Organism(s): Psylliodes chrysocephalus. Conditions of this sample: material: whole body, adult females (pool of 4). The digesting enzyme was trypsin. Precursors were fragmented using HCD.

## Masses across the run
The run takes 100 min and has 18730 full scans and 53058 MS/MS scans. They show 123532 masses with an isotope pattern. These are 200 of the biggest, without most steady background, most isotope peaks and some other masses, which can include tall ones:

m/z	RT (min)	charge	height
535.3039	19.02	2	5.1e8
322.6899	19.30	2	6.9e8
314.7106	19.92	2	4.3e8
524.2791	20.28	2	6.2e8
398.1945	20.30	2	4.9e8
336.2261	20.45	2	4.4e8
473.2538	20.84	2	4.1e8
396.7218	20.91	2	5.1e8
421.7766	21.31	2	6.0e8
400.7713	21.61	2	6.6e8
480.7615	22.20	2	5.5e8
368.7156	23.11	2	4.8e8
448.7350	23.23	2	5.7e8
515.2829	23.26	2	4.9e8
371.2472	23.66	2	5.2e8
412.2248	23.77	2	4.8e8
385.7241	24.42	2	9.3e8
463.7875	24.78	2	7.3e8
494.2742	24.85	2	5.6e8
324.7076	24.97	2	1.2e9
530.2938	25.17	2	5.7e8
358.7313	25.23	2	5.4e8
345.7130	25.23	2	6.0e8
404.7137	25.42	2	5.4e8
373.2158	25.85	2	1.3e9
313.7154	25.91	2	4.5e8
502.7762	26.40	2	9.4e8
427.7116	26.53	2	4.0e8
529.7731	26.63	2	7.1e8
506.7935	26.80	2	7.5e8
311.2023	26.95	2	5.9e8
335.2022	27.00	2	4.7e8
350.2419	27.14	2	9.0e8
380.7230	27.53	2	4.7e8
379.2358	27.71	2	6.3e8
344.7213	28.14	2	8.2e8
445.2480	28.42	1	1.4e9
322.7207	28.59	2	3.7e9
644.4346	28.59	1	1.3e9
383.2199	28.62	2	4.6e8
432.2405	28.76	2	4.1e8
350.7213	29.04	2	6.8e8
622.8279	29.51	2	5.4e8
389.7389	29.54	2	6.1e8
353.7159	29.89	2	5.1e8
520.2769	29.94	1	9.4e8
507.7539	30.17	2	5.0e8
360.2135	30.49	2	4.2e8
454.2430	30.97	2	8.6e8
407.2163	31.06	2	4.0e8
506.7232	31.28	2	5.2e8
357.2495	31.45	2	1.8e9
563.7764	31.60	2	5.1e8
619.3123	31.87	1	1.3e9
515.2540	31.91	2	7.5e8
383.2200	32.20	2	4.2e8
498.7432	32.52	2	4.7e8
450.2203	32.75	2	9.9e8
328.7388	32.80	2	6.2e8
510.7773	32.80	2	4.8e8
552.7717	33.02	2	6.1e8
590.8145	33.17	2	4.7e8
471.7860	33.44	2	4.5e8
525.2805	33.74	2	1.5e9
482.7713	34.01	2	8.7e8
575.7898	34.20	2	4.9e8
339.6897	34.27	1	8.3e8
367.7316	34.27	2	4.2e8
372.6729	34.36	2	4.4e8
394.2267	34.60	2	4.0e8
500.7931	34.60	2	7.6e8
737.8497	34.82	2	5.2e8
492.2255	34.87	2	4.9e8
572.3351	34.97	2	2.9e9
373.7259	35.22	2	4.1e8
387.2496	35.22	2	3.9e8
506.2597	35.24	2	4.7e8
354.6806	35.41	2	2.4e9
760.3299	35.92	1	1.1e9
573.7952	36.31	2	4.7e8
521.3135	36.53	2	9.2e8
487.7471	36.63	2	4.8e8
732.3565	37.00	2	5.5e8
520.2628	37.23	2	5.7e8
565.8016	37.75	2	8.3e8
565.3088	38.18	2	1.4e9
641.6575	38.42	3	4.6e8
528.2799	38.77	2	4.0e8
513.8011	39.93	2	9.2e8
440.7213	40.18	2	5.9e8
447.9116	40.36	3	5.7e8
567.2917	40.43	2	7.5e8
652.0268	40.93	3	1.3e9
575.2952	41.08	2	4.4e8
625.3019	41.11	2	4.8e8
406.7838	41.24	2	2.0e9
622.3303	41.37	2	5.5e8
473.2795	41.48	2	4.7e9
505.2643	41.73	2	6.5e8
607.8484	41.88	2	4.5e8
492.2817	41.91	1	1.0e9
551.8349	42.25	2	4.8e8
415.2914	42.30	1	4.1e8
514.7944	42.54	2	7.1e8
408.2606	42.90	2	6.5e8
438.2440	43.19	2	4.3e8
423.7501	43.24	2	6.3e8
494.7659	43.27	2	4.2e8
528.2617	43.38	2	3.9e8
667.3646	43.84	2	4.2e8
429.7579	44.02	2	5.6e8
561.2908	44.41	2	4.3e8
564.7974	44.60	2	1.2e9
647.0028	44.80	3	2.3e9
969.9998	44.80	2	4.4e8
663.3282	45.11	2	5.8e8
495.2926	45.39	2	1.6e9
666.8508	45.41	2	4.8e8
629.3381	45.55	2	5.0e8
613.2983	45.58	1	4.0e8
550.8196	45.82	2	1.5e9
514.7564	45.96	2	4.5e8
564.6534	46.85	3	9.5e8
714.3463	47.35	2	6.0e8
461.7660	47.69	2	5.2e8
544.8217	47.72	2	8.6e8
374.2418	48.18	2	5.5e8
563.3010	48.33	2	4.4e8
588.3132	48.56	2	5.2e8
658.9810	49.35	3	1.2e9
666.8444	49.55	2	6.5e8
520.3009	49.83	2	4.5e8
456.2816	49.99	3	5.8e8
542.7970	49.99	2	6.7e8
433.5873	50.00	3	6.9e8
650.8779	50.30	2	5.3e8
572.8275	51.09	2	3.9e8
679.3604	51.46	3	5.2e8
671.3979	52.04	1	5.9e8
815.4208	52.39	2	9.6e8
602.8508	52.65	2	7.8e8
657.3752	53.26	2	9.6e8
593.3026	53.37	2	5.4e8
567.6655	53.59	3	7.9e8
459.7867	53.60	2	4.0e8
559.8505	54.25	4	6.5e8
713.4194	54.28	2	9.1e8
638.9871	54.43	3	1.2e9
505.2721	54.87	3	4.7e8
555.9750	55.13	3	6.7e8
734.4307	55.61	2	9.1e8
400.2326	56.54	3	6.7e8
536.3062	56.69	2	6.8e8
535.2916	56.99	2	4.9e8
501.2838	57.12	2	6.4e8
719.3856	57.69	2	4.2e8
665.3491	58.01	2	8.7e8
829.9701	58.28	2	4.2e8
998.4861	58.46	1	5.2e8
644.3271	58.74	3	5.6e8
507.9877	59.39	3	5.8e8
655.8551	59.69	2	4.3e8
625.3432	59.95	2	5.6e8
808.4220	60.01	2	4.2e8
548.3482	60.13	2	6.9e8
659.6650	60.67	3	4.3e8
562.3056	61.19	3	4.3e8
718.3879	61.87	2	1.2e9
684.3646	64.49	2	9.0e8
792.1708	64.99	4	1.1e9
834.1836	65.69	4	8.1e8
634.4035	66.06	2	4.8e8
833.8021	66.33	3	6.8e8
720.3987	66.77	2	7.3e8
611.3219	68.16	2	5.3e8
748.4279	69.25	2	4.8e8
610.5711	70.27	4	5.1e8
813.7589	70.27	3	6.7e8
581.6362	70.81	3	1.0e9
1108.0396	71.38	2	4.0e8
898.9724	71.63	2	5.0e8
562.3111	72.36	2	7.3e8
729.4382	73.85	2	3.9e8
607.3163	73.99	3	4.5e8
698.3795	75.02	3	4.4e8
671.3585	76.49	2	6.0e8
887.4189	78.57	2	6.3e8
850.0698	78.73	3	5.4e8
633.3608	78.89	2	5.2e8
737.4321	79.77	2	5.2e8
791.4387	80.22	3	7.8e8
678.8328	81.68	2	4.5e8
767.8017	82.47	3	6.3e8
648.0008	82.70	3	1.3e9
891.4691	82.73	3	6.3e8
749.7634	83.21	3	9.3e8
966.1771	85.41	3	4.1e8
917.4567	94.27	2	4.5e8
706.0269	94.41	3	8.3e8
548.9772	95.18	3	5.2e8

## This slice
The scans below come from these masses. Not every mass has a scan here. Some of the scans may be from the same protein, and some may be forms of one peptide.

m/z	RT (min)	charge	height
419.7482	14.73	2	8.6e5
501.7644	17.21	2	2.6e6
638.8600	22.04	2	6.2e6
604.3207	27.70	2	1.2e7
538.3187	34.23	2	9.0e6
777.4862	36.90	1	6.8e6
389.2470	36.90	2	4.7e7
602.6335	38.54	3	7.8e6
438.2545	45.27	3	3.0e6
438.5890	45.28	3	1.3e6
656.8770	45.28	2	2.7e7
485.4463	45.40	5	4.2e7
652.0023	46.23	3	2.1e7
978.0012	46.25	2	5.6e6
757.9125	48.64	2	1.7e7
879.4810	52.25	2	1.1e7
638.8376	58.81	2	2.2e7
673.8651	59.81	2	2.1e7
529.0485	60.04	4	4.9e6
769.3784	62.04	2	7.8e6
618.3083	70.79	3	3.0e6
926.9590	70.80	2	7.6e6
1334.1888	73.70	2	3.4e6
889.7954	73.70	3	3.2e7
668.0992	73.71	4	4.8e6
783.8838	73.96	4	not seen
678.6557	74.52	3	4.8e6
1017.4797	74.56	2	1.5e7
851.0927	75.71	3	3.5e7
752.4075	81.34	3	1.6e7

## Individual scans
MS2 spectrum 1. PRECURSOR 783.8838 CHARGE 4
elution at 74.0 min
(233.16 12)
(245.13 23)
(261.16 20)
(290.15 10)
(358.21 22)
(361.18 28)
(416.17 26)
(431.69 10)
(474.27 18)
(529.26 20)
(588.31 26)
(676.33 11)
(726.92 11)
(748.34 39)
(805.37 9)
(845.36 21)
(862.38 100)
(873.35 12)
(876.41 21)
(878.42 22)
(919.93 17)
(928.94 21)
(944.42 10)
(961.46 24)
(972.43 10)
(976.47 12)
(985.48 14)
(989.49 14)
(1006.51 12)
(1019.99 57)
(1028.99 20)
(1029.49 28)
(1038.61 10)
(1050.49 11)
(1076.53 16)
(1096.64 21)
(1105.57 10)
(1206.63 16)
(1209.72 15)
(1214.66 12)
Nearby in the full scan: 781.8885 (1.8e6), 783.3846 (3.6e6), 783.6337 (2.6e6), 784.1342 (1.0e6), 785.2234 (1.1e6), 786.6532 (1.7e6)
Labelled peaks:
ion	m/z
y2+	290.15
y3+	361.18
y4+	474.27
y5+	588.31
y6+	748.34
y7+	862.38
y7++	431.69
y8+	961.46
b3+	416.17
b4+	529.26
b5+	676.33
b6+	805.37
b7+	876.41
b8+	989.49
b15++	878.42
b16++	928.94
b17++	985.48
b18++	1028.99
y7-NH3+	845.36
y8-NH3+	944.42
b16-H2O++	919.93
b17-H2O++	976.47
b18-H2O++	1019.99
b19-H2O++	1076.53
int. LF-CO	233.16
int. LF	261.16
b18++ isotope	1029.49
Peptide matches:
1. MFHLFEALNGN[Deamidated]THLETLSLVNC[Carbamidomethyl]NLADR picked at isotope +2 [0.55]
2. MFHLFEALN[Deamidated]GNTHLETLSLVNC[Carbamidomethyl]NLADR picked at isotope +2 [0.35]
Protein: Tropomodulin (PSYICH_LOCUS10988, A0A9P0GF19)

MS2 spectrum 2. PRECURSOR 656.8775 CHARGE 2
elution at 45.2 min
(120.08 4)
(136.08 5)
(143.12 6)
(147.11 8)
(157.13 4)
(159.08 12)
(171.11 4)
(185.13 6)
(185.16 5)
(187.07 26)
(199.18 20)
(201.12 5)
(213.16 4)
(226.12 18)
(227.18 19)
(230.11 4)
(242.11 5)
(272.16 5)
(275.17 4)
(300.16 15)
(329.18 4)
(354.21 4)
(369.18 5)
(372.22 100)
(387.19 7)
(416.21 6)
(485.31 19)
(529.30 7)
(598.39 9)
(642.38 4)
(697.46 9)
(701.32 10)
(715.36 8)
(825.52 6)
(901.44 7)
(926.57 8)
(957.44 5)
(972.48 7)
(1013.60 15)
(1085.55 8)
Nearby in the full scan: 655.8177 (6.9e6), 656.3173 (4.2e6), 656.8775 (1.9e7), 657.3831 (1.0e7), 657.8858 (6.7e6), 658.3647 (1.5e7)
Labelled peaks:
ion	m/z
y1+	147.11
y2+	275.17
y3+	372.22
y4+	485.31
y5+	598.39
y6+	697.46
y7+	825.52
y8+	926.57
y9+	1013.60
b2+	187.07
b3+	300.16
b4+	387.19
b7+	715.36
y3-H2O+	354.21
b4-H2O+	369.18
a2+	159.08
a3+	272.16
int. AL-CO	157.13
int. AL	185.13
int. VI-CO	185.16
int. II-CO	199.18
int. LS	201.12
int. VI	213.16
int. PQ	226.12
int. II	227.18
int. TQ	230.11
int. TQV	329.18
int. STQV	416.21
Peptide matches:
1. DALSTQVIIPQK [0.99]
Protein: Rab GDP dissociation inhibitor (PSYICH_LOCUS1420, A0A9P0G5Q4)

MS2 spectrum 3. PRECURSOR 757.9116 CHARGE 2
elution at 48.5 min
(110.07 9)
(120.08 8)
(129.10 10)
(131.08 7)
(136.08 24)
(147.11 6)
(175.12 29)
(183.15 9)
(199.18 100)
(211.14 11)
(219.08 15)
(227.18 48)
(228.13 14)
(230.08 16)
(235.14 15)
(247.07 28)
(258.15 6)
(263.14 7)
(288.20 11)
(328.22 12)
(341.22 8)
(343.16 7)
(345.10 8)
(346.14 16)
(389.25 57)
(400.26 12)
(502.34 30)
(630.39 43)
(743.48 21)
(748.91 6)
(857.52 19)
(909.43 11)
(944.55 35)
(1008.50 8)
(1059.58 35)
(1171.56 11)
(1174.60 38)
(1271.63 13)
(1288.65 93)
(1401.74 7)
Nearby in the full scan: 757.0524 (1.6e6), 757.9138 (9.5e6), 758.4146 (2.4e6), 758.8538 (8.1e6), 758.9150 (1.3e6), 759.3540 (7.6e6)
Labelled peaks:
ion	m/z
y1+	175.12
y2+	288.20
y3+	389.25
y4+	502.34
y5+	630.39
y6+	743.48
y7+	857.52
y8+	944.55
y9+	1059.58
y10+	1174.60
y11+	1288.65
y12+	1401.74
b2+	227.18
b3+	341.22
y11-NH3+	1271.63
a2+	199.18
precursor-H2O++	748.91
int. LN	228.13
int. ND	230.08
int. ITI	328.22
int. LND	343.16
int. NDD	345.10
Peptide matches:
1. ILNDDSNLQITIR [0.99]
Protein: K Homology domain-containing protein (PSYICH_LOCUS3038, A0A9P0CK32)
Probably mixed in: DMVYVDYENIQK, 2+, precursor 758.85. Ions: y1+ 147.11, b2+ 247.07, b3+ 346.14, y7+ 909.43, y8+ 1008.50, y9+ 1171.56

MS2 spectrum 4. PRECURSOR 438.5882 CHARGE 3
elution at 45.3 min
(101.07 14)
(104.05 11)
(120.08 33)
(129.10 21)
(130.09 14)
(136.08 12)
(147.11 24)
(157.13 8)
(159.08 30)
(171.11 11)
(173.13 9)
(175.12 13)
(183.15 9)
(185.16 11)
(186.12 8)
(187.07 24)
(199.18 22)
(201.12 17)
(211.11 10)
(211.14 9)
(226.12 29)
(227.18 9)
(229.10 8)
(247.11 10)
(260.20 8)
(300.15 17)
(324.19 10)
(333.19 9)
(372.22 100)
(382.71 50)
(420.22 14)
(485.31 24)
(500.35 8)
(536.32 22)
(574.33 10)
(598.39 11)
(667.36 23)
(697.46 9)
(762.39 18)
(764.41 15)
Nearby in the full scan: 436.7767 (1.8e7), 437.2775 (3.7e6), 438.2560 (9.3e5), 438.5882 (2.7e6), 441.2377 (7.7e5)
Labelled peaks:
ion	m/z
y1+	147.11
y3+	372.22
y4+	485.31
y5+	598.39
y6+	697.46
b2+	187.07
b3+	300.15
y1-H2O+	129.10
y1-NH3+	130.09
a2+	159.08
imm(Q)	101.07
Peptide matches:
1. DALSTQVIIPQK picked at isotope +1 [0.99]
Protein: Rab GDP dissociation inhibitor (PSYICH_LOCUS1420, A0A9P0G5Q4)

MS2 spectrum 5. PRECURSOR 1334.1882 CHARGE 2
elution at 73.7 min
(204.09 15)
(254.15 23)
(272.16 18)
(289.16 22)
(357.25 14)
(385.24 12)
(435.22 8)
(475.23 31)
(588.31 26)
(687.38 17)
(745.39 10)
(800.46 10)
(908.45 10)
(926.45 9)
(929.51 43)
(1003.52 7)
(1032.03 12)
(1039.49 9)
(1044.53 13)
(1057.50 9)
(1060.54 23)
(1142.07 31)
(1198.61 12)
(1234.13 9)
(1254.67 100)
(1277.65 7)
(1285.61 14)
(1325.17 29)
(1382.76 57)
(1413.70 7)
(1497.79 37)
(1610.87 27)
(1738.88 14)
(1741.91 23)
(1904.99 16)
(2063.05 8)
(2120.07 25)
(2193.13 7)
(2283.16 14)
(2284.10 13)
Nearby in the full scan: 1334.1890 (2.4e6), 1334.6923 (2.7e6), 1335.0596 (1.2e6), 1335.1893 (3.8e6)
Labelled peaks:
ion	m/z
y3+	289.16
y5+	475.23
y6+	588.31
y7+	687.38
y8+	800.46
y9+	929.51
y10+	1044.53
y12+	1254.67
y13+	1382.76
y14+	1497.79
y15+	1610.87
y16+	1741.91
y17+	1904.99
y18++	1003.52
y19+	2063.05
y19++	1032.03
y20+	2120.07
y20++	1060.54
y21++	1142.07
y22++	1198.61
y23++	1234.13
y24++	1277.65
b3+	272.16
b4+	385.24
b10+	1057.50
b12+	1285.61
b13+	1413.70
b16+	1738.88
b20+	2193.13
b3-H2O+	254.15
b8-H2O+	745.39
b9-H2O+	908.45
b10-H2O+	1039.49
a4+	357.25
int. SAIY	435.22
Peptide matches:
1. LSAIYGGTYMLDKPIDEIVLGEGGR [0.99]
Protein: Rab GDP dissociation inhibitor (PSYICH_LOCUS1420, A0A9P0G5Q4)

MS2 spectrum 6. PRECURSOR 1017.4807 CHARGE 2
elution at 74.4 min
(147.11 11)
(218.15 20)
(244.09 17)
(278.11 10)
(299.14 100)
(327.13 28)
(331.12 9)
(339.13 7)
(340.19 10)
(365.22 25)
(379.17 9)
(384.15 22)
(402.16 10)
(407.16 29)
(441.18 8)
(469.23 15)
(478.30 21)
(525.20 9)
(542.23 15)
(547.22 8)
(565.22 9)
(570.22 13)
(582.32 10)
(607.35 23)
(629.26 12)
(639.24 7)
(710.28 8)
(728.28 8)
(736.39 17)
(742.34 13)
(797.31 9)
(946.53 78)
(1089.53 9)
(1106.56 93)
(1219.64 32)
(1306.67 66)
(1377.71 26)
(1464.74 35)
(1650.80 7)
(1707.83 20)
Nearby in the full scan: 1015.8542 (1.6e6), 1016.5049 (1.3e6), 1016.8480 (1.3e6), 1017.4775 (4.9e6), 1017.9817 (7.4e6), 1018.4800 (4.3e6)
Labelled peaks:
ion	m/z
y1+	147.11
y2+	218.15
y3+	365.22
y4+	478.30
y5+	607.35
y6+	736.39
y8+	946.53
y9+	1106.56
y10+	1219.64
y11+	1306.67
y12+	1377.71
y13+	1464.74
y15+	1650.80
y16+	1707.83
b2+	327.13
b3+	384.15
b4+	441.18
b5+	570.22
b7+	728.28
y9-NH3+	1089.53
b6-H2O+	639.24
b7-H2O+	710.28
b8-H2O+	797.31
a2+	299.14
a5+	542.23
int. GGE	244.09
int. YGG	278.11
int. GGES	331.12
int. PLE	340.19
int. YGGE	407.16
int. PLEE	469.23
int. PLEEL	582.32
Peptide matches:
1. YYGGESASIC[Carbamidomethyl]PLEELFAK [0.99]
Protein: Rab GDP dissociation inhibitor (PSYICH_LOCUS1420, A0A9P0G5Q4)

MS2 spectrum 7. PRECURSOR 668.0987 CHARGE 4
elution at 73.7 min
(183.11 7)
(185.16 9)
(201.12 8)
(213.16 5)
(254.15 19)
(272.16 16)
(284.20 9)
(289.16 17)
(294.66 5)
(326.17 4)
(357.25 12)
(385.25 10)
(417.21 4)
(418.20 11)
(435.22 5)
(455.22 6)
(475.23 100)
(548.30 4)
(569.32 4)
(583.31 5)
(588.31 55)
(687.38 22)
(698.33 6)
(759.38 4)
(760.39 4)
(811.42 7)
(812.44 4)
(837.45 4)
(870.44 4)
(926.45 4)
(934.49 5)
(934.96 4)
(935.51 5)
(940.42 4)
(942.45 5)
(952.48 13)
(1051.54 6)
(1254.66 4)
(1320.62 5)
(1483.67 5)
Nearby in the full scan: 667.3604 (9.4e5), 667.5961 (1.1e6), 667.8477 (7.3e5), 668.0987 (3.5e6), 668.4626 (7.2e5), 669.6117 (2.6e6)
Labelled peaks:
ion	m/z
y3+	289.16
y4+	418.20
y5+	475.23
y6+	588.31
y6++	294.66
y7+	687.38
y12+	1254.66
b2+	201.12
b3+	272.16
b4+	385.25
b5+	548.30
b9+	926.45
y20-H2O++	1051.54
b2-H2O+	183.11
b3-H2O+	254.15
a4+	357.25
int. IV-CO	185.16
int. IV	213.16
int. PID	326.17
int. SAIY	435.22
int. PIDE	455.22
Peptide matches:
1. LSAIYGGTYMLDKPIDEIVLGEGGR picked at isotope +2 [0.99]
Protein: Rab GDP dissociation inhibitor (PSYICH_LOCUS1420, A0A9P0G5Q4)

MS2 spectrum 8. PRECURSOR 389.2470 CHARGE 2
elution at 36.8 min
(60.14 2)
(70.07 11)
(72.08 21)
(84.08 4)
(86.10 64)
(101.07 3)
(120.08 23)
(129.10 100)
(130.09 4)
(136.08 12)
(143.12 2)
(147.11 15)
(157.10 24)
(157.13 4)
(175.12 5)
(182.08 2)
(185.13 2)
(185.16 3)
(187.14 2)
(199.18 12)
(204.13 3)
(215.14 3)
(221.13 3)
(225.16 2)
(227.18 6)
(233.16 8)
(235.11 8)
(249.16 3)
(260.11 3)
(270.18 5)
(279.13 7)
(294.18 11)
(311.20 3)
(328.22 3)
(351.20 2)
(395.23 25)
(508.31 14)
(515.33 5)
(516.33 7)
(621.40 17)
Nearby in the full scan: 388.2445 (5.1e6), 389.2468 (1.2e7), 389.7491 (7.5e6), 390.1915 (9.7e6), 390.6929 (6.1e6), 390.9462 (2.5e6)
Labelled peaks:
ion	m/z
y1+	147.11
y2+	294.18
y3+	395.23
y4+	508.31
y5+	621.40
y5++	311.20
b2+	157.10
b3+	270.18
y1-NH3+	130.09
a2+	129.10
int. IT-CO	187.14
int. LI-CO	199.18
int. IT	215.14
int. LI	227.18
int. LIT	328.22
imm(V)	72.08
imm(K-NH3)	84.08
imm(L/I)	86.10
imm(F)	120.08
Peptide matches:
1. GVLITFK [0.98]
Protein: MICOS complex subunit MIC13 (PSYICH_LOCUS7788, A0A9P0GE48)

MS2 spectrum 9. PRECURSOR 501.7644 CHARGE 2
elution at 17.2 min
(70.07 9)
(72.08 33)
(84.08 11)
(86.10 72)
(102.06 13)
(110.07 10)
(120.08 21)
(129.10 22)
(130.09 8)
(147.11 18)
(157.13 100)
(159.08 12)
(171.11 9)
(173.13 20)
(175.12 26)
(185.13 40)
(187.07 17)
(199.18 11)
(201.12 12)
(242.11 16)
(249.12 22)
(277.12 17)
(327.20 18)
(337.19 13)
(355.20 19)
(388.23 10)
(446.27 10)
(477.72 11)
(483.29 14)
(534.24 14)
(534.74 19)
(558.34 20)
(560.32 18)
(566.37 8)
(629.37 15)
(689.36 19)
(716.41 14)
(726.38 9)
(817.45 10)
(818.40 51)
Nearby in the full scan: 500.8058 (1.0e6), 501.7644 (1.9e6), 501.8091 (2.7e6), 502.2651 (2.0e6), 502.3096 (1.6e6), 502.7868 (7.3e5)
Labelled peaks:
ion	m/z
y1+	175.12
y4+	446.27
y5+	560.32
y6+	689.36
y7+	818.40
b2+	185.13
a2+	157.13
int. GT	159.08
imm(L/I)	86.10
imm(E)	102.06
Peptide matches:
1. AIEENGTLR [0.99]
Protein: Tropomodulin (PSYICH_LOCUS10988, A0A9P0GF19)

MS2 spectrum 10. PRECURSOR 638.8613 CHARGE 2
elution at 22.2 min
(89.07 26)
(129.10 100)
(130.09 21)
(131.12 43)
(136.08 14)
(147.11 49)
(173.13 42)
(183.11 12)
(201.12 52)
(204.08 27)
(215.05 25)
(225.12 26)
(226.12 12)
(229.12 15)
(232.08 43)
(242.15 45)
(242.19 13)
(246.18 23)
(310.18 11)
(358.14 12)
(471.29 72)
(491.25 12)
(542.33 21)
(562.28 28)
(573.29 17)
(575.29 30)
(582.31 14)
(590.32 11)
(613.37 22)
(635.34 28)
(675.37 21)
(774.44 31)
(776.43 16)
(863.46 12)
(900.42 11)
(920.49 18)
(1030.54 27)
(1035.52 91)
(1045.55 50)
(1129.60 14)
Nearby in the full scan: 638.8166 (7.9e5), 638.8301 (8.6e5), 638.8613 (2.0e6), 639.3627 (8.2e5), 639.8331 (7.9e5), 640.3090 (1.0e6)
Labelled peaks:
ion	m/z
y1+	147.11
y5+	635.34
y9+	1035.52
y10++	582.31
b2+	242.19
y1-H2O+	129.10
y1-NH3+	130.09
imm(Y)	136.08
Peptide matches:
1. LKETAVPYVEK [0.90]
Protein: MICOS complex subunit MIC13 (PSYICH_LOCUS7788, A0A9P0GE48)

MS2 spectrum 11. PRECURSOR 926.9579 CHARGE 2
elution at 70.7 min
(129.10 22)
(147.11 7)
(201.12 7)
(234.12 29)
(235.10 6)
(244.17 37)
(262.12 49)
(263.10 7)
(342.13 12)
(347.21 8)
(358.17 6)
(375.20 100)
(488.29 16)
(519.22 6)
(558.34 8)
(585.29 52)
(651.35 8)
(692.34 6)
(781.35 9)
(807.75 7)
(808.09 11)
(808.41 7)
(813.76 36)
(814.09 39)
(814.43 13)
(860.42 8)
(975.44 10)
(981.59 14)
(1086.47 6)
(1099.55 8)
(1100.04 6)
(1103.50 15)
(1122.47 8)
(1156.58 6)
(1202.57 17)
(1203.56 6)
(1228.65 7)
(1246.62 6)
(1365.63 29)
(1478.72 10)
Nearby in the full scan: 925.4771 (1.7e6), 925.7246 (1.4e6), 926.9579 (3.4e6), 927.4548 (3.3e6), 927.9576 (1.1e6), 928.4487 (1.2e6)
Labelled peaks:
ion	m/z
y1+	147.11
y2+	244.17
y5+	585.29
y7+	860.42
y8+	975.44
y9+	1103.50
y10+	1202.57
y11+	1365.63
y12+	1478.72
b2+	262.12
b3+	375.20
b4+	488.29
b5+	651.35
y1-H2O+	129.10
y9-NH3+	1086.47
b3-NH3+	358.17
a2+	234.12
a3+	347.21
int. PED	342.13
int. QDFQ	519.22
Peptide matches:
1. NFLIYVQDFQPEDPK [0.99]
Protein: Rab GDP dissociation inhibitor (PSYICH_LOCUS1420, A0A9P0G5Q4)

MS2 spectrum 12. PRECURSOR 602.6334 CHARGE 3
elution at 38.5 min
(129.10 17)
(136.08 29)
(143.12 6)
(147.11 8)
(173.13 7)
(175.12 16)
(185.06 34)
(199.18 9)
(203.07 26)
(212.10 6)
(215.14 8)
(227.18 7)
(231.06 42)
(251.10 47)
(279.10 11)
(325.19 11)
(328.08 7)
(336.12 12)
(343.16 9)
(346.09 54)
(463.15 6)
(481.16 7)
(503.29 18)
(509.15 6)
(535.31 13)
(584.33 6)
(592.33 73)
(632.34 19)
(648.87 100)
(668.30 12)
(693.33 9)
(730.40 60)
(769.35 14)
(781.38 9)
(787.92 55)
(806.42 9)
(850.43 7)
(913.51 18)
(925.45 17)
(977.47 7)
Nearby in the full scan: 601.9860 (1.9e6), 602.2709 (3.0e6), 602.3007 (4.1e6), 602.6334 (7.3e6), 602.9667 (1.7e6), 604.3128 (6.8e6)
Labelled peaks:
ion	m/z
y1+	175.12
y4+	503.29
y5+	632.34
y8+	913.51
y9++	535.31
y10++	592.33
y11++	648.87
y12++	730.40
y13++	787.92
b2+	231.06
b3+	346.09
b4+	509.15
b3-H2O+	328.08
a2+	203.07
a4+	481.16
int. TI	215.14
int. DY-CO	251.10
int. DY	279.10
imm(Y)	136.08
Peptide matches:
1. DDDYLNRPAIETINR picked at isotope +1 [0.99]
Protein: Rab GDP dissociation inhibitor (PSYICH_LOCUS1420, A0A9P0G5Q4)

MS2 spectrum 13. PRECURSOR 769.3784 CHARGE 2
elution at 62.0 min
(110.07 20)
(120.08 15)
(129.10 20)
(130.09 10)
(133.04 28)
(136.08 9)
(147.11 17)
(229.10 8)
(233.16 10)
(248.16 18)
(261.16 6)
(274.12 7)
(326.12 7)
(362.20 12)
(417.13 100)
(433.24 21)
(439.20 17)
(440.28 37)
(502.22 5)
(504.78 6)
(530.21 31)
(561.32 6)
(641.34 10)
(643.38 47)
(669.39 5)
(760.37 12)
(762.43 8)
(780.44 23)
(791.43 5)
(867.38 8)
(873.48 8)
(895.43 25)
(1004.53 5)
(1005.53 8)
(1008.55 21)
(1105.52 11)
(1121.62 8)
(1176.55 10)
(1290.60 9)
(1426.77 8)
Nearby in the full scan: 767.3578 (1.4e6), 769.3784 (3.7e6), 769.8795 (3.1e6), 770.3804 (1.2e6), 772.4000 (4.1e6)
Labelled peaks:
ion	m/z
y1+	147.11
y2+	248.16
y3+	362.20
y4+	433.24
y6+	643.38
y7+	780.44
y9+	1008.55
y9++	504.78
y10+	1121.62
y10++	561.32
y11++	641.34
b3+	417.13
b4+	530.21
b9+	1105.52
b10+	1176.55
b11+	1290.60
y1-H2O+	129.10
y1-NH3+	130.09
y7-H2O+	762.43
a2+	229.10
a4+	502.22
precursor-H2O++	760.37
int. IC[Carbamidomethyl]	274.12
imm(H)	110.07
imm(C(cam))	133.04
Peptide matches:
1. C[Pyro-carbamidomethyl]IC[Carbamidomethyl]LLDHPIANTK [0.75]
2. other [0.25]
Protein: Rab GDP dissociation inhibitor (PSYICH_LOCUS1420, A0A9P0G5Q4), if the peptide is right

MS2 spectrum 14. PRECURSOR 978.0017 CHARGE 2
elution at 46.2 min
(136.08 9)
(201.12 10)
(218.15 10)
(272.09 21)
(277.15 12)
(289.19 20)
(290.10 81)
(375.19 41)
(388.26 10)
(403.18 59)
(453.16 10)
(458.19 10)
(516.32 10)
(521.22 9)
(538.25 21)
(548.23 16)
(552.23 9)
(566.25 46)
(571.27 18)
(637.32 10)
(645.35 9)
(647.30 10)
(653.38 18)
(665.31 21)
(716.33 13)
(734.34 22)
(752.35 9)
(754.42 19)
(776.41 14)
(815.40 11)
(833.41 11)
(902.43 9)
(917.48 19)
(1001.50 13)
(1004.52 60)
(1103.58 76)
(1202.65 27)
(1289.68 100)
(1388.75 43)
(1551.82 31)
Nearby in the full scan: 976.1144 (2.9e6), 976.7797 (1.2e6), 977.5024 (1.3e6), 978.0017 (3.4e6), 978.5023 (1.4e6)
Labelled peaks:
ion	m/z
y2+	218.15
y3+	289.19
y4+	388.26
y5+	516.32
y6+	653.38
y7+	754.42
y8+	917.48
y9+	1004.52
y10+	1103.58
y11+	1202.65
y12+	1289.68
y12++	645.35
y13+	1388.75
y14+	1551.82
y14++	776.41
b3+	290.10
b4+	403.18
b5+	566.25
b6+	665.31
b7+	752.35
b15++	833.41
y2-NH3+	201.12
b3-H2O+	272.09
b5-H2O+	548.23
b6-H2O+	647.30
b7-H2O+	734.34
a4+	375.19
a5+	538.25
a6+	637.32
int. IY	277.15
imm(Y)	136.08
Peptide matches:
1. SSDIYVSVVSYTHQVAAK picked at isotope +1 [0.99]
Protein: Rab GDP dissociation inhibitor (PSYICH_LOCUS1420, A0A9P0G5Q4)

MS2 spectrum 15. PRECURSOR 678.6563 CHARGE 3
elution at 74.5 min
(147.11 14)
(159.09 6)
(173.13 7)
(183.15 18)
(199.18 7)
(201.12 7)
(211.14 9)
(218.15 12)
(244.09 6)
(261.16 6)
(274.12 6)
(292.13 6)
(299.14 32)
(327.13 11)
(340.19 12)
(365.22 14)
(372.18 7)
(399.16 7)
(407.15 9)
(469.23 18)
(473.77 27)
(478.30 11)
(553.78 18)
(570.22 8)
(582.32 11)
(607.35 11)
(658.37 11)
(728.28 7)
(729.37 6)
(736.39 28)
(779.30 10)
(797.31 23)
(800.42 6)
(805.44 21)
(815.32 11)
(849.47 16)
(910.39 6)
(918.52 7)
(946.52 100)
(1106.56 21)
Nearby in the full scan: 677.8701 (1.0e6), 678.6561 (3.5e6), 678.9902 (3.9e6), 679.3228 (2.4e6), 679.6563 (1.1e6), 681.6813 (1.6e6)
Same neutral mass as scan 6, in a different charge state and at about the same time. Shared peaks include scan 6's y1+, y2+, y3+, y4+, y5+, y6+, y8+ and y9+.
Labelled peaks:
ion	m/z
y1+	147.11
y2+	218.15
y3+	365.22
y4+	478.30
y5+	607.35
y6+	736.39
y7+	849.47
y8+	946.52
y8++	473.77
y9+	1106.56
y9++	553.78
b2+	327.13
b5+	570.22
b7+	728.28
b8+	815.32
y2-NH3+	201.12
b8-H2O+	797.31
b9-H2O+	910.39
a2+	299.14
int. PL-CO	183.15
int. PL	211.14
int. GGE	244.09
int. LF	261.16
int. PLE	340.19
int. LEE	372.18
int. YGGE	407.15
int. PLEE	469.23
int. PLEEL	582.32
Peptide matches:
1. YYGGESASIC[Carbamidomethyl]PLEELFAK [0.99]
Protein: Rab GDP dissociation inhibitor (PSYICH_LOCUS1420, A0A9P0G5Q4)

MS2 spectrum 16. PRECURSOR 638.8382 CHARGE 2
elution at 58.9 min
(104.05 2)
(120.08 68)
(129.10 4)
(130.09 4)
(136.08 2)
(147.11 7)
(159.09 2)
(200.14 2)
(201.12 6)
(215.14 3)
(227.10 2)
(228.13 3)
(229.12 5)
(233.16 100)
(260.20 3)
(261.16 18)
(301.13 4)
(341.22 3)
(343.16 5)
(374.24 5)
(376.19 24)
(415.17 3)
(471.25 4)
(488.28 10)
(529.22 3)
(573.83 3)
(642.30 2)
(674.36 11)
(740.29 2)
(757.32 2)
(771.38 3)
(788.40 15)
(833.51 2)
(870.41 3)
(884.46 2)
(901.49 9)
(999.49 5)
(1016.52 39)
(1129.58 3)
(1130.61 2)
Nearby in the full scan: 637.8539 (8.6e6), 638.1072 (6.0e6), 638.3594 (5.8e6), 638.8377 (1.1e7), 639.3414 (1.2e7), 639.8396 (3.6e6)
Labelled peaks:
ion	m/z
y1+	147.11
y2+	260.20
y3+	374.24
y4+	488.28
y5+	674.36
y6+	788.40
y7+	901.49
y8+	1016.52
b2+	261.16
b3+	376.19
y1-H2O+	129.10
y1-NH3+	130.09
y7-NH3+	884.46
b4-H2O+	471.25
b6-H2O+	771.38
a2+	233.16
int. LN-CO	200.14
int. ID-CO	201.12
int. LN	228.13
int. ID	229.12
int. NW	301.13
int. DLN	343.16
int. NWN	415.17
imm(F)	120.08
imm(W)	159.09
Peptide matches:
1. FIDLNWNNIK [0.99]
Protein: Tropomodulin (PSYICH_LOCUS10988, A0A9P0GF19)

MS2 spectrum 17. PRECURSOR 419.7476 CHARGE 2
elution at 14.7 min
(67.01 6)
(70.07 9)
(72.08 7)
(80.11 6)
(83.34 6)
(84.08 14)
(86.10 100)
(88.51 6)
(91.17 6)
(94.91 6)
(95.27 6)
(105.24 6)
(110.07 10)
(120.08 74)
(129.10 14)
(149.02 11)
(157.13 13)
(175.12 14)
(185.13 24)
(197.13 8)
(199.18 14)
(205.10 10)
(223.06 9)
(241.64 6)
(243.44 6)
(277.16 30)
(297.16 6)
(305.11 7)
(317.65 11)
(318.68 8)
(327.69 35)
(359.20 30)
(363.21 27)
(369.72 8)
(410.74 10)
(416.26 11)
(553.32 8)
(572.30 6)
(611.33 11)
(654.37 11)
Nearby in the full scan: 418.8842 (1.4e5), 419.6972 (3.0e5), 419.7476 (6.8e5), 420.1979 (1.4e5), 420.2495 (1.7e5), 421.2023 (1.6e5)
Labelled peaks:
ion	m/z
y1+	175.12
y3+	416.26
y4+	553.32
y4++	277.16
y5+	654.37
y5++	327.69
y6++	363.21
b2+	185.13
y5-H2O++	318.68
a2+	157.13
precursor-H2O++	410.74
imm(L/I)	86.10
imm(H)	110.07
Peptide matches:
1. IATHLQR [0.80]
2. other [0.20]
Protein: Tropomodulin (PSYICH_LOCUS10988, A0A9P0GF19), if the peptide is right

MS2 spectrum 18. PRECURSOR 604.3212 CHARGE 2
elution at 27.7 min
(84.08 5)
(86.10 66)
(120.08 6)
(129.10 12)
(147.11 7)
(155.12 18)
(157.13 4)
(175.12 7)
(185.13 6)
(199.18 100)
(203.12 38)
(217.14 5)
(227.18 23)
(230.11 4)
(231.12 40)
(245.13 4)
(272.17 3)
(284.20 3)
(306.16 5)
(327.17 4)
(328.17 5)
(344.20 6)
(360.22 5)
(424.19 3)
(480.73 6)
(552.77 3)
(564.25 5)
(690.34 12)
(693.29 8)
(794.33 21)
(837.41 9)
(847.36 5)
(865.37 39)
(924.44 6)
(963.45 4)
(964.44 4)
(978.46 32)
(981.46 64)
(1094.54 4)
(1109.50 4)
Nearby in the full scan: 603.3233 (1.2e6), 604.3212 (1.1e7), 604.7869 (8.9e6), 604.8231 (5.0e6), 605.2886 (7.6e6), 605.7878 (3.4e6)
Labelled peaks:
ion	m/z
y1+	147.11
y3+	360.22
y6+	690.34
y7+	837.41
y8+	924.44
y9+	981.46
y10+	1094.54
b2+	227.18
b3+	284.20
y1-H2O+	129.10
y9-H2O+	963.45
y9-NH3+	964.44
a2+	199.18
imm(K-NH3)	84.08
imm(L/I)	86.10
imm(F)	120.08
Peptide matches:
1. LIGSFSNENVK [0.99]
Protein: MICOS complex subunit MIC13 (PSYICH_LOCUS7788, A0A9P0GE48)
Probably mixed in: VMIATEEEMR, 2+, precursor 604.79. Ions: y1+ 175.12, b2+ 231.12, y2+ 306.16, b3+ 344.20, y4+ 564.25, y6+ 794.33, y7+ 865.37, y8+ 978.46, y9+ 1109.50

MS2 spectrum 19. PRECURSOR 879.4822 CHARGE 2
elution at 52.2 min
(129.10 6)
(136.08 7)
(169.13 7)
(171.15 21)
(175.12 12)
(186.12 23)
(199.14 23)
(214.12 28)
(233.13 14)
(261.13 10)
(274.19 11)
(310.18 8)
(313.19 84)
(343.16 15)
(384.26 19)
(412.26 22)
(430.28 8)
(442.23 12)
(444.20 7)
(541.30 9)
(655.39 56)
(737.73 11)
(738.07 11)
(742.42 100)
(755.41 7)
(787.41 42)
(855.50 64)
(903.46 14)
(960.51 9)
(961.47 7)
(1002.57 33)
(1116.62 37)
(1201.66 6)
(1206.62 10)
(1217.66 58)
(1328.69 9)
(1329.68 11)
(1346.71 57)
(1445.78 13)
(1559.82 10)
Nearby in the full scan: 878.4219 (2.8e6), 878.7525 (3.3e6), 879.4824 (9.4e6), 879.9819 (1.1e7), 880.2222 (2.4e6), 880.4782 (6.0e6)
Labelled peaks:
ion	m/z
y1+	175.12
y2+	274.19
y4+	430.28
y6+	655.39
y7+	742.42
y8+	855.50
y9+	1002.57
y10+	1116.62
y11+	1217.66
y12+	1346.71
y13+	1445.78
y14+	1559.82
b2+	199.14
b3+	313.19
b4+	412.26
b5+	541.30
b8+	903.46
b12+	1328.69
y12-NH3+	1329.68
a2+	171.15
a4+	384.26
int. VN-CO	186.12
int. VN	214.12
int. NVE	343.16
int. VNVE	442.23
Peptide matches:
1. VVNVETNFISPQGVVR [0.99]
Protein: Tropomodulin (PSYICH_LOCUS10988, A0A9P0GF19)

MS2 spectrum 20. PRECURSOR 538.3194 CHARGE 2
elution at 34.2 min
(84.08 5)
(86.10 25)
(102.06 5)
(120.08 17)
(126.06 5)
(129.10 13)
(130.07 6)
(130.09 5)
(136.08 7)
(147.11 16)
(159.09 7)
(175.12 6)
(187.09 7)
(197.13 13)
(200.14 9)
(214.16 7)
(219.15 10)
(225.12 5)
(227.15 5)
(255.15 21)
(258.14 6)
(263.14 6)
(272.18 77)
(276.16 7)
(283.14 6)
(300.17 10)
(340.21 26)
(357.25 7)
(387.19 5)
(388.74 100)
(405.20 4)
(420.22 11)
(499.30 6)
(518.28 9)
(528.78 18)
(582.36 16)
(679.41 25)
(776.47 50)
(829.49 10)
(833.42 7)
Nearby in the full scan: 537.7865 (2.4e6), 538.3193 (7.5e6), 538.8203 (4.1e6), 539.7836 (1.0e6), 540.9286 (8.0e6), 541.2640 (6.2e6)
Labelled peaks:
ion	m/z
y1+	147.11
y3+	357.25
y5+	582.36
y6+	679.41
y6++	340.21
y7+	776.47
y7++	388.74
b2+	300.17
y1-H2O+	129.10
y1-NH3+	130.09
a2+	272.18
int. PPPQ	420.22
imm(K-NH3)	84.08
imm(L/I)	86.10
imm(W)	159.09
Peptide matches:
1. WIPPPQPIK [0.85]
2. other [0.15]
Protein: Tropomodulin (PSYICH_LOCUS10988, A0A9P0GF19)

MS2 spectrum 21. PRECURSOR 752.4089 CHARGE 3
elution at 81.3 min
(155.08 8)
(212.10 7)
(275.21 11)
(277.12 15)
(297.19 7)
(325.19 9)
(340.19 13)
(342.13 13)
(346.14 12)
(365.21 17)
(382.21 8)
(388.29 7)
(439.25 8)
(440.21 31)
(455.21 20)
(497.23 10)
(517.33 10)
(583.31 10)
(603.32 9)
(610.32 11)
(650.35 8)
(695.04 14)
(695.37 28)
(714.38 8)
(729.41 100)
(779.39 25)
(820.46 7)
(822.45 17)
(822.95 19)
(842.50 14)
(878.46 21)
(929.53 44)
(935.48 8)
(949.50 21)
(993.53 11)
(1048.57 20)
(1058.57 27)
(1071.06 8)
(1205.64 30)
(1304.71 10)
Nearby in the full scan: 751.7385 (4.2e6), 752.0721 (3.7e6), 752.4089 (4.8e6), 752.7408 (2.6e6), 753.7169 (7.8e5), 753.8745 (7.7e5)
Labelled peaks:
ion	m/z
y8+	929.53
b11+	1058.57
y6-NH3+	714.38
Peptide matches:
1. KDSGAATGRTLHEVVLNESIR picked at isotope +2 [0.55]
2. other [0.45]
Protein: RNA cytidine acetyltransferase (PSYICH_LOCUS5118, A0A9P0CTN3), if the peptide is right

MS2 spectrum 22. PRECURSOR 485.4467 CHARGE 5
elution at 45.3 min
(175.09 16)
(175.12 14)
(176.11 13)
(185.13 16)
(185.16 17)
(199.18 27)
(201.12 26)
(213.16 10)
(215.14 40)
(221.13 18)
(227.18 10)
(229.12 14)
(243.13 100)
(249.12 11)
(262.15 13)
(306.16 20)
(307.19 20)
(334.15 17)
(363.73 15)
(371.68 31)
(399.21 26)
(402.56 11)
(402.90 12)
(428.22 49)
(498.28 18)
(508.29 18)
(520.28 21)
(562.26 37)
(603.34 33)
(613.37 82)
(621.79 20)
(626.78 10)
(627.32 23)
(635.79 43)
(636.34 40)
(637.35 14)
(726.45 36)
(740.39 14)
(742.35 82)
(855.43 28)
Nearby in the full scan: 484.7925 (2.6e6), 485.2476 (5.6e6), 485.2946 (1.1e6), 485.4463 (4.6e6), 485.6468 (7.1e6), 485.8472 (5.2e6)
Labelled peaks: no ion series assigned
Peptide matches: none found

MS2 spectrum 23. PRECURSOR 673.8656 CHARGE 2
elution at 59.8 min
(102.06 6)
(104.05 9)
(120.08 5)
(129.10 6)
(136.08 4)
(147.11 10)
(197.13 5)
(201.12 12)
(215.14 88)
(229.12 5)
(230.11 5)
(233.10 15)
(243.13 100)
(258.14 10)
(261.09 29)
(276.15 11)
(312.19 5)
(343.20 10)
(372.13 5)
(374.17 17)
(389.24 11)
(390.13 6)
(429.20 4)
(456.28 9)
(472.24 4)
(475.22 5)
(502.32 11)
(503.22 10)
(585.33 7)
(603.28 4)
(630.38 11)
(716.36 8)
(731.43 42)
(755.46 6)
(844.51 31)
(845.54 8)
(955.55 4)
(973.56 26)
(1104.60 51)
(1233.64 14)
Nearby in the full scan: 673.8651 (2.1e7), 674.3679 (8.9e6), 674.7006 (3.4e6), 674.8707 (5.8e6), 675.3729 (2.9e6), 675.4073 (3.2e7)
Labelled peaks:
ion	m/z
y1+	147.11
y2+	276.15
y3+	389.24
y4+	502.32
y5+	630.38
y6+	731.43
y7+	844.51
y8+	973.56
y9+	1104.60
y10+	1233.64
b2+	243.13
b3+	374.17
b4+	503.22
y1-H2O+	129.10
y2-H2O+	258.14
y8-H2O+	955.55
a2+	215.14
a4+	475.22
int. TQ	230.11
int. EM-CO	233.10
int. EM	261.09
int. ITQ	343.20
int. EME	390.13
int. ITQL	456.28
int. EITQ	472.24
imm(E)	102.06
imm(M)	104.05
Peptide matches:
1. IEMEITQLIEK [0.99]
Protein: Tropomodulin (PSYICH_LOCUS10988, A0A9P0GF19)

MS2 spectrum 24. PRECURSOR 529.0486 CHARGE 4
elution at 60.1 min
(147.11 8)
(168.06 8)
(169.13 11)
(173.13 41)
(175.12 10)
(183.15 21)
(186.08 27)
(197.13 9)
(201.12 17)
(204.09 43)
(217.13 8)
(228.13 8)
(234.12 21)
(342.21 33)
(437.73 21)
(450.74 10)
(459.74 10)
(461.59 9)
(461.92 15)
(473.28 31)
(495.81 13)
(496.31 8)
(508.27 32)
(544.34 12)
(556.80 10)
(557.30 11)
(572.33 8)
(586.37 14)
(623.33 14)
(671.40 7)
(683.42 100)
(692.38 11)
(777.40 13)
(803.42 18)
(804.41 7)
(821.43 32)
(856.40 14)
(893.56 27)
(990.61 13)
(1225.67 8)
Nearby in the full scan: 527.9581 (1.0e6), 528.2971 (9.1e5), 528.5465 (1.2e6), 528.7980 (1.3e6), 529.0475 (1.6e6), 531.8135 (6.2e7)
Labelled peaks: no ion series assigned
Peptide matches: no confident match

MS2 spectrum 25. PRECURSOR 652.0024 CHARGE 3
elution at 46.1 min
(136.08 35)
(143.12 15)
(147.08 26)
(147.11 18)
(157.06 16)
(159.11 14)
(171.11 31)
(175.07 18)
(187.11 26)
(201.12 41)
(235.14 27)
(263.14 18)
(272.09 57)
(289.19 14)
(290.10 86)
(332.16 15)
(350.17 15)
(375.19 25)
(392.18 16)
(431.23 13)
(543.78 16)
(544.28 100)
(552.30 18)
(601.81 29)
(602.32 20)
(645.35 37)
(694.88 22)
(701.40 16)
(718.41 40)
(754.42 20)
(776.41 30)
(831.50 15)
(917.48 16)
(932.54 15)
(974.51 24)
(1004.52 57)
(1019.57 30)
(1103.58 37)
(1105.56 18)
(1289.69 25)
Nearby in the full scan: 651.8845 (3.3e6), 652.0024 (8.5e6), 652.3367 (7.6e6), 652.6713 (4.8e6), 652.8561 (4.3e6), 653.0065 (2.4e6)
Labelled peaks:
ion	m/z
y1+	147.11
y3+	289.19
y7+	754.42
y8+	917.48
y9+	1004.52
y10+	1103.58
y10++	552.30
y12+	1289.69
y12++	645.35
y13++	694.88
y14++	776.41
b2+	175.07
b3+	290.10
y2-NH3+	201.12
y10-NH3++	543.78
b2-H2O+	157.06
b3-H2O+	272.09
a2+	147.08
int. VA-CO	143.12
int. VS-CO	159.11
int. VA	171.11
int. VS	187.11
int. YV-CO	235.14
int. YV	263.14
int. YVS-H2O	332.16
int. YVS	350.17
int. DIY	392.18
imm(Y)	136.08
Peptide matches:
1. SSDIYVSVVSYTHQVAAK [0.99]
Protein: Rab GDP dissociation inhibitor (PSYICH_LOCUS1420, A0A9P0G5Q4)

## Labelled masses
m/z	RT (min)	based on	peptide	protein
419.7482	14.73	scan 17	IATHLQR (uncertain)	Tropomodulin (A0A9P0GF19), if the peptide is right
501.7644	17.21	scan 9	AIEENGTLR	Tropomodulin (A0A9P0GF19)
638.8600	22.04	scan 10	LKETAVPYVEK	MICOS complex subunit MIC13 (A0A9P0GE48)
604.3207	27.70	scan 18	LIGSFSNENVK	MICOS complex subunit MIC13 (A0A9P0GE48)
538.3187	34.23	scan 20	WIPPPQPIK	Tropomodulin (A0A9P0GF19)
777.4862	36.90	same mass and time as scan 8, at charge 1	GVLITFK	MICOS complex subunit MIC13 (A0A9P0GE48)
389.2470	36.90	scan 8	GVLITFK	MICOS complex subunit MIC13 (A0A9P0GE48)
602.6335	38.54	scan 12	DDDYLNRPAIETINR picked at isotope +1	Rab GDP dissociation inhibitor (A0A9P0G5Q4)
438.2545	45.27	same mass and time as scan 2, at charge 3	DALSTQVIIPQK	Rab GDP dissociation inhibitor (A0A9P0G5Q4)
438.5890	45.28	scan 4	DALSTQVIIPQK picked at isotope +1	Rab GDP dissociation inhibitor (A0A9P0G5Q4)
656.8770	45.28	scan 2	DALSTQVIIPQK	Rab GDP dissociation inhibitor (A0A9P0G5Q4)
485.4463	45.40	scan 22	unlabelled	-
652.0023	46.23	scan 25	SSDIYVSVVSYTHQVAAK	Rab GDP dissociation inhibitor (A0A9P0G5Q4)
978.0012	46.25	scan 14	SSDIYVSVVSYTHQVAAK picked at isotope +1	Rab GDP dissociation inhibitor (A0A9P0G5Q4)
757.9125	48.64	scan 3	ILNDDSNLQITIR	K Homology domain-containing protein (A0A9P0CK32)
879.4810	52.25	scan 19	VVNVETNFISPQGVVR	Tropomodulin (A0A9P0GF19)
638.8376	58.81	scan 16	FIDLNWNNIK	Tropomodulin (A0A9P0GF19)
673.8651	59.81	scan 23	IEMEITQLIEK	Tropomodulin (A0A9P0GF19)
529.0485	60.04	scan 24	unlabelled	-
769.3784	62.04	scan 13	C[Pyro-carbamidomethyl]IC[Carbamidomethyl]LLDHPIANTK (uncertain)	Rab GDP dissociation inhibitor (A0A9P0G5Q4), if the peptide is right
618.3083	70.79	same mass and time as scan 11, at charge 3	NFLIYVQDFQPEDPK	Rab GDP dissociation inhibitor (A0A9P0G5Q4)
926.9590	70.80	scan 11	NFLIYVQDFQPEDPK	Rab GDP dissociation inhibitor (A0A9P0G5Q4)
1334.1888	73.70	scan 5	LSAIYGGTYMLDKPIDEIVLGEGGR	Rab GDP dissociation inhibitor (A0A9P0G5Q4)
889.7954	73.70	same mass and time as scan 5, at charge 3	LSAIYGGTYMLDKPIDEIVLGEGGR	Rab GDP dissociation inhibitor (A0A9P0G5Q4)
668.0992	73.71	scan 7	LSAIYGGTYMLDKPIDEIVLGEGGR picked at isotope +2	Rab GDP dissociation inhibitor (A0A9P0G5Q4)
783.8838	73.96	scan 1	MFHLFEALNGN[Deamidated]THLETLSLVNC[Carbamidomethyl]NLADR picked at isotope +2 (uncertain)	Tropomodulin (A0A9P0GF19)
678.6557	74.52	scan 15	YYGGESASIC[Carbamidomethyl]PLEELFAK	Rab GDP dissociation inhibitor (A0A9P0G5Q4)
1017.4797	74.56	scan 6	YYGGESASIC[Carbamidomethyl]PLEELFAK	Rab GDP dissociation inhibitor (A0A9P0G5Q4)
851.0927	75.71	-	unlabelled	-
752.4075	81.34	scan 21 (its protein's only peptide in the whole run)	KDSGAATGRTLHEVVLNESIR picked at isotope +2 (uncertain)	RNA cytidine acetyltransferase (A0A9P0CTN3), if the peptide is right (rests on one peptide)

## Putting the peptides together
- Scans 1, 9, 16, 19, 20 and 23: 6 peptides of Tropomodulin (PSYICH_LOCUS10988, A0A9P0GF19). These scans cover residues 137-145, 242-251, 258-284, 292-316 and 344-354 of its 407 residues. Scan 17 may belong here too.
- Scans 2, 4, 5, 6, 7, 11, 12, 14, 15 and 25: 6 peptides of Rab GDP dissociation inhibitor (PSYICH_LOCUS1420, A0A9P0G5Q4). These scans cover residues 38-55, 141-155, 193-207, 240-264, 313-324 and 329-346 of its 443 residues. Scan 13 may belong here too.
- Scans 8, 10 and 18: 3 peptides of MICOS complex subunit MIC13 (PSYICH_LOCUS7788, A0A9P0GE48). These scans cover residues 58-68, 97-103 and 132-142 of its 142 residues.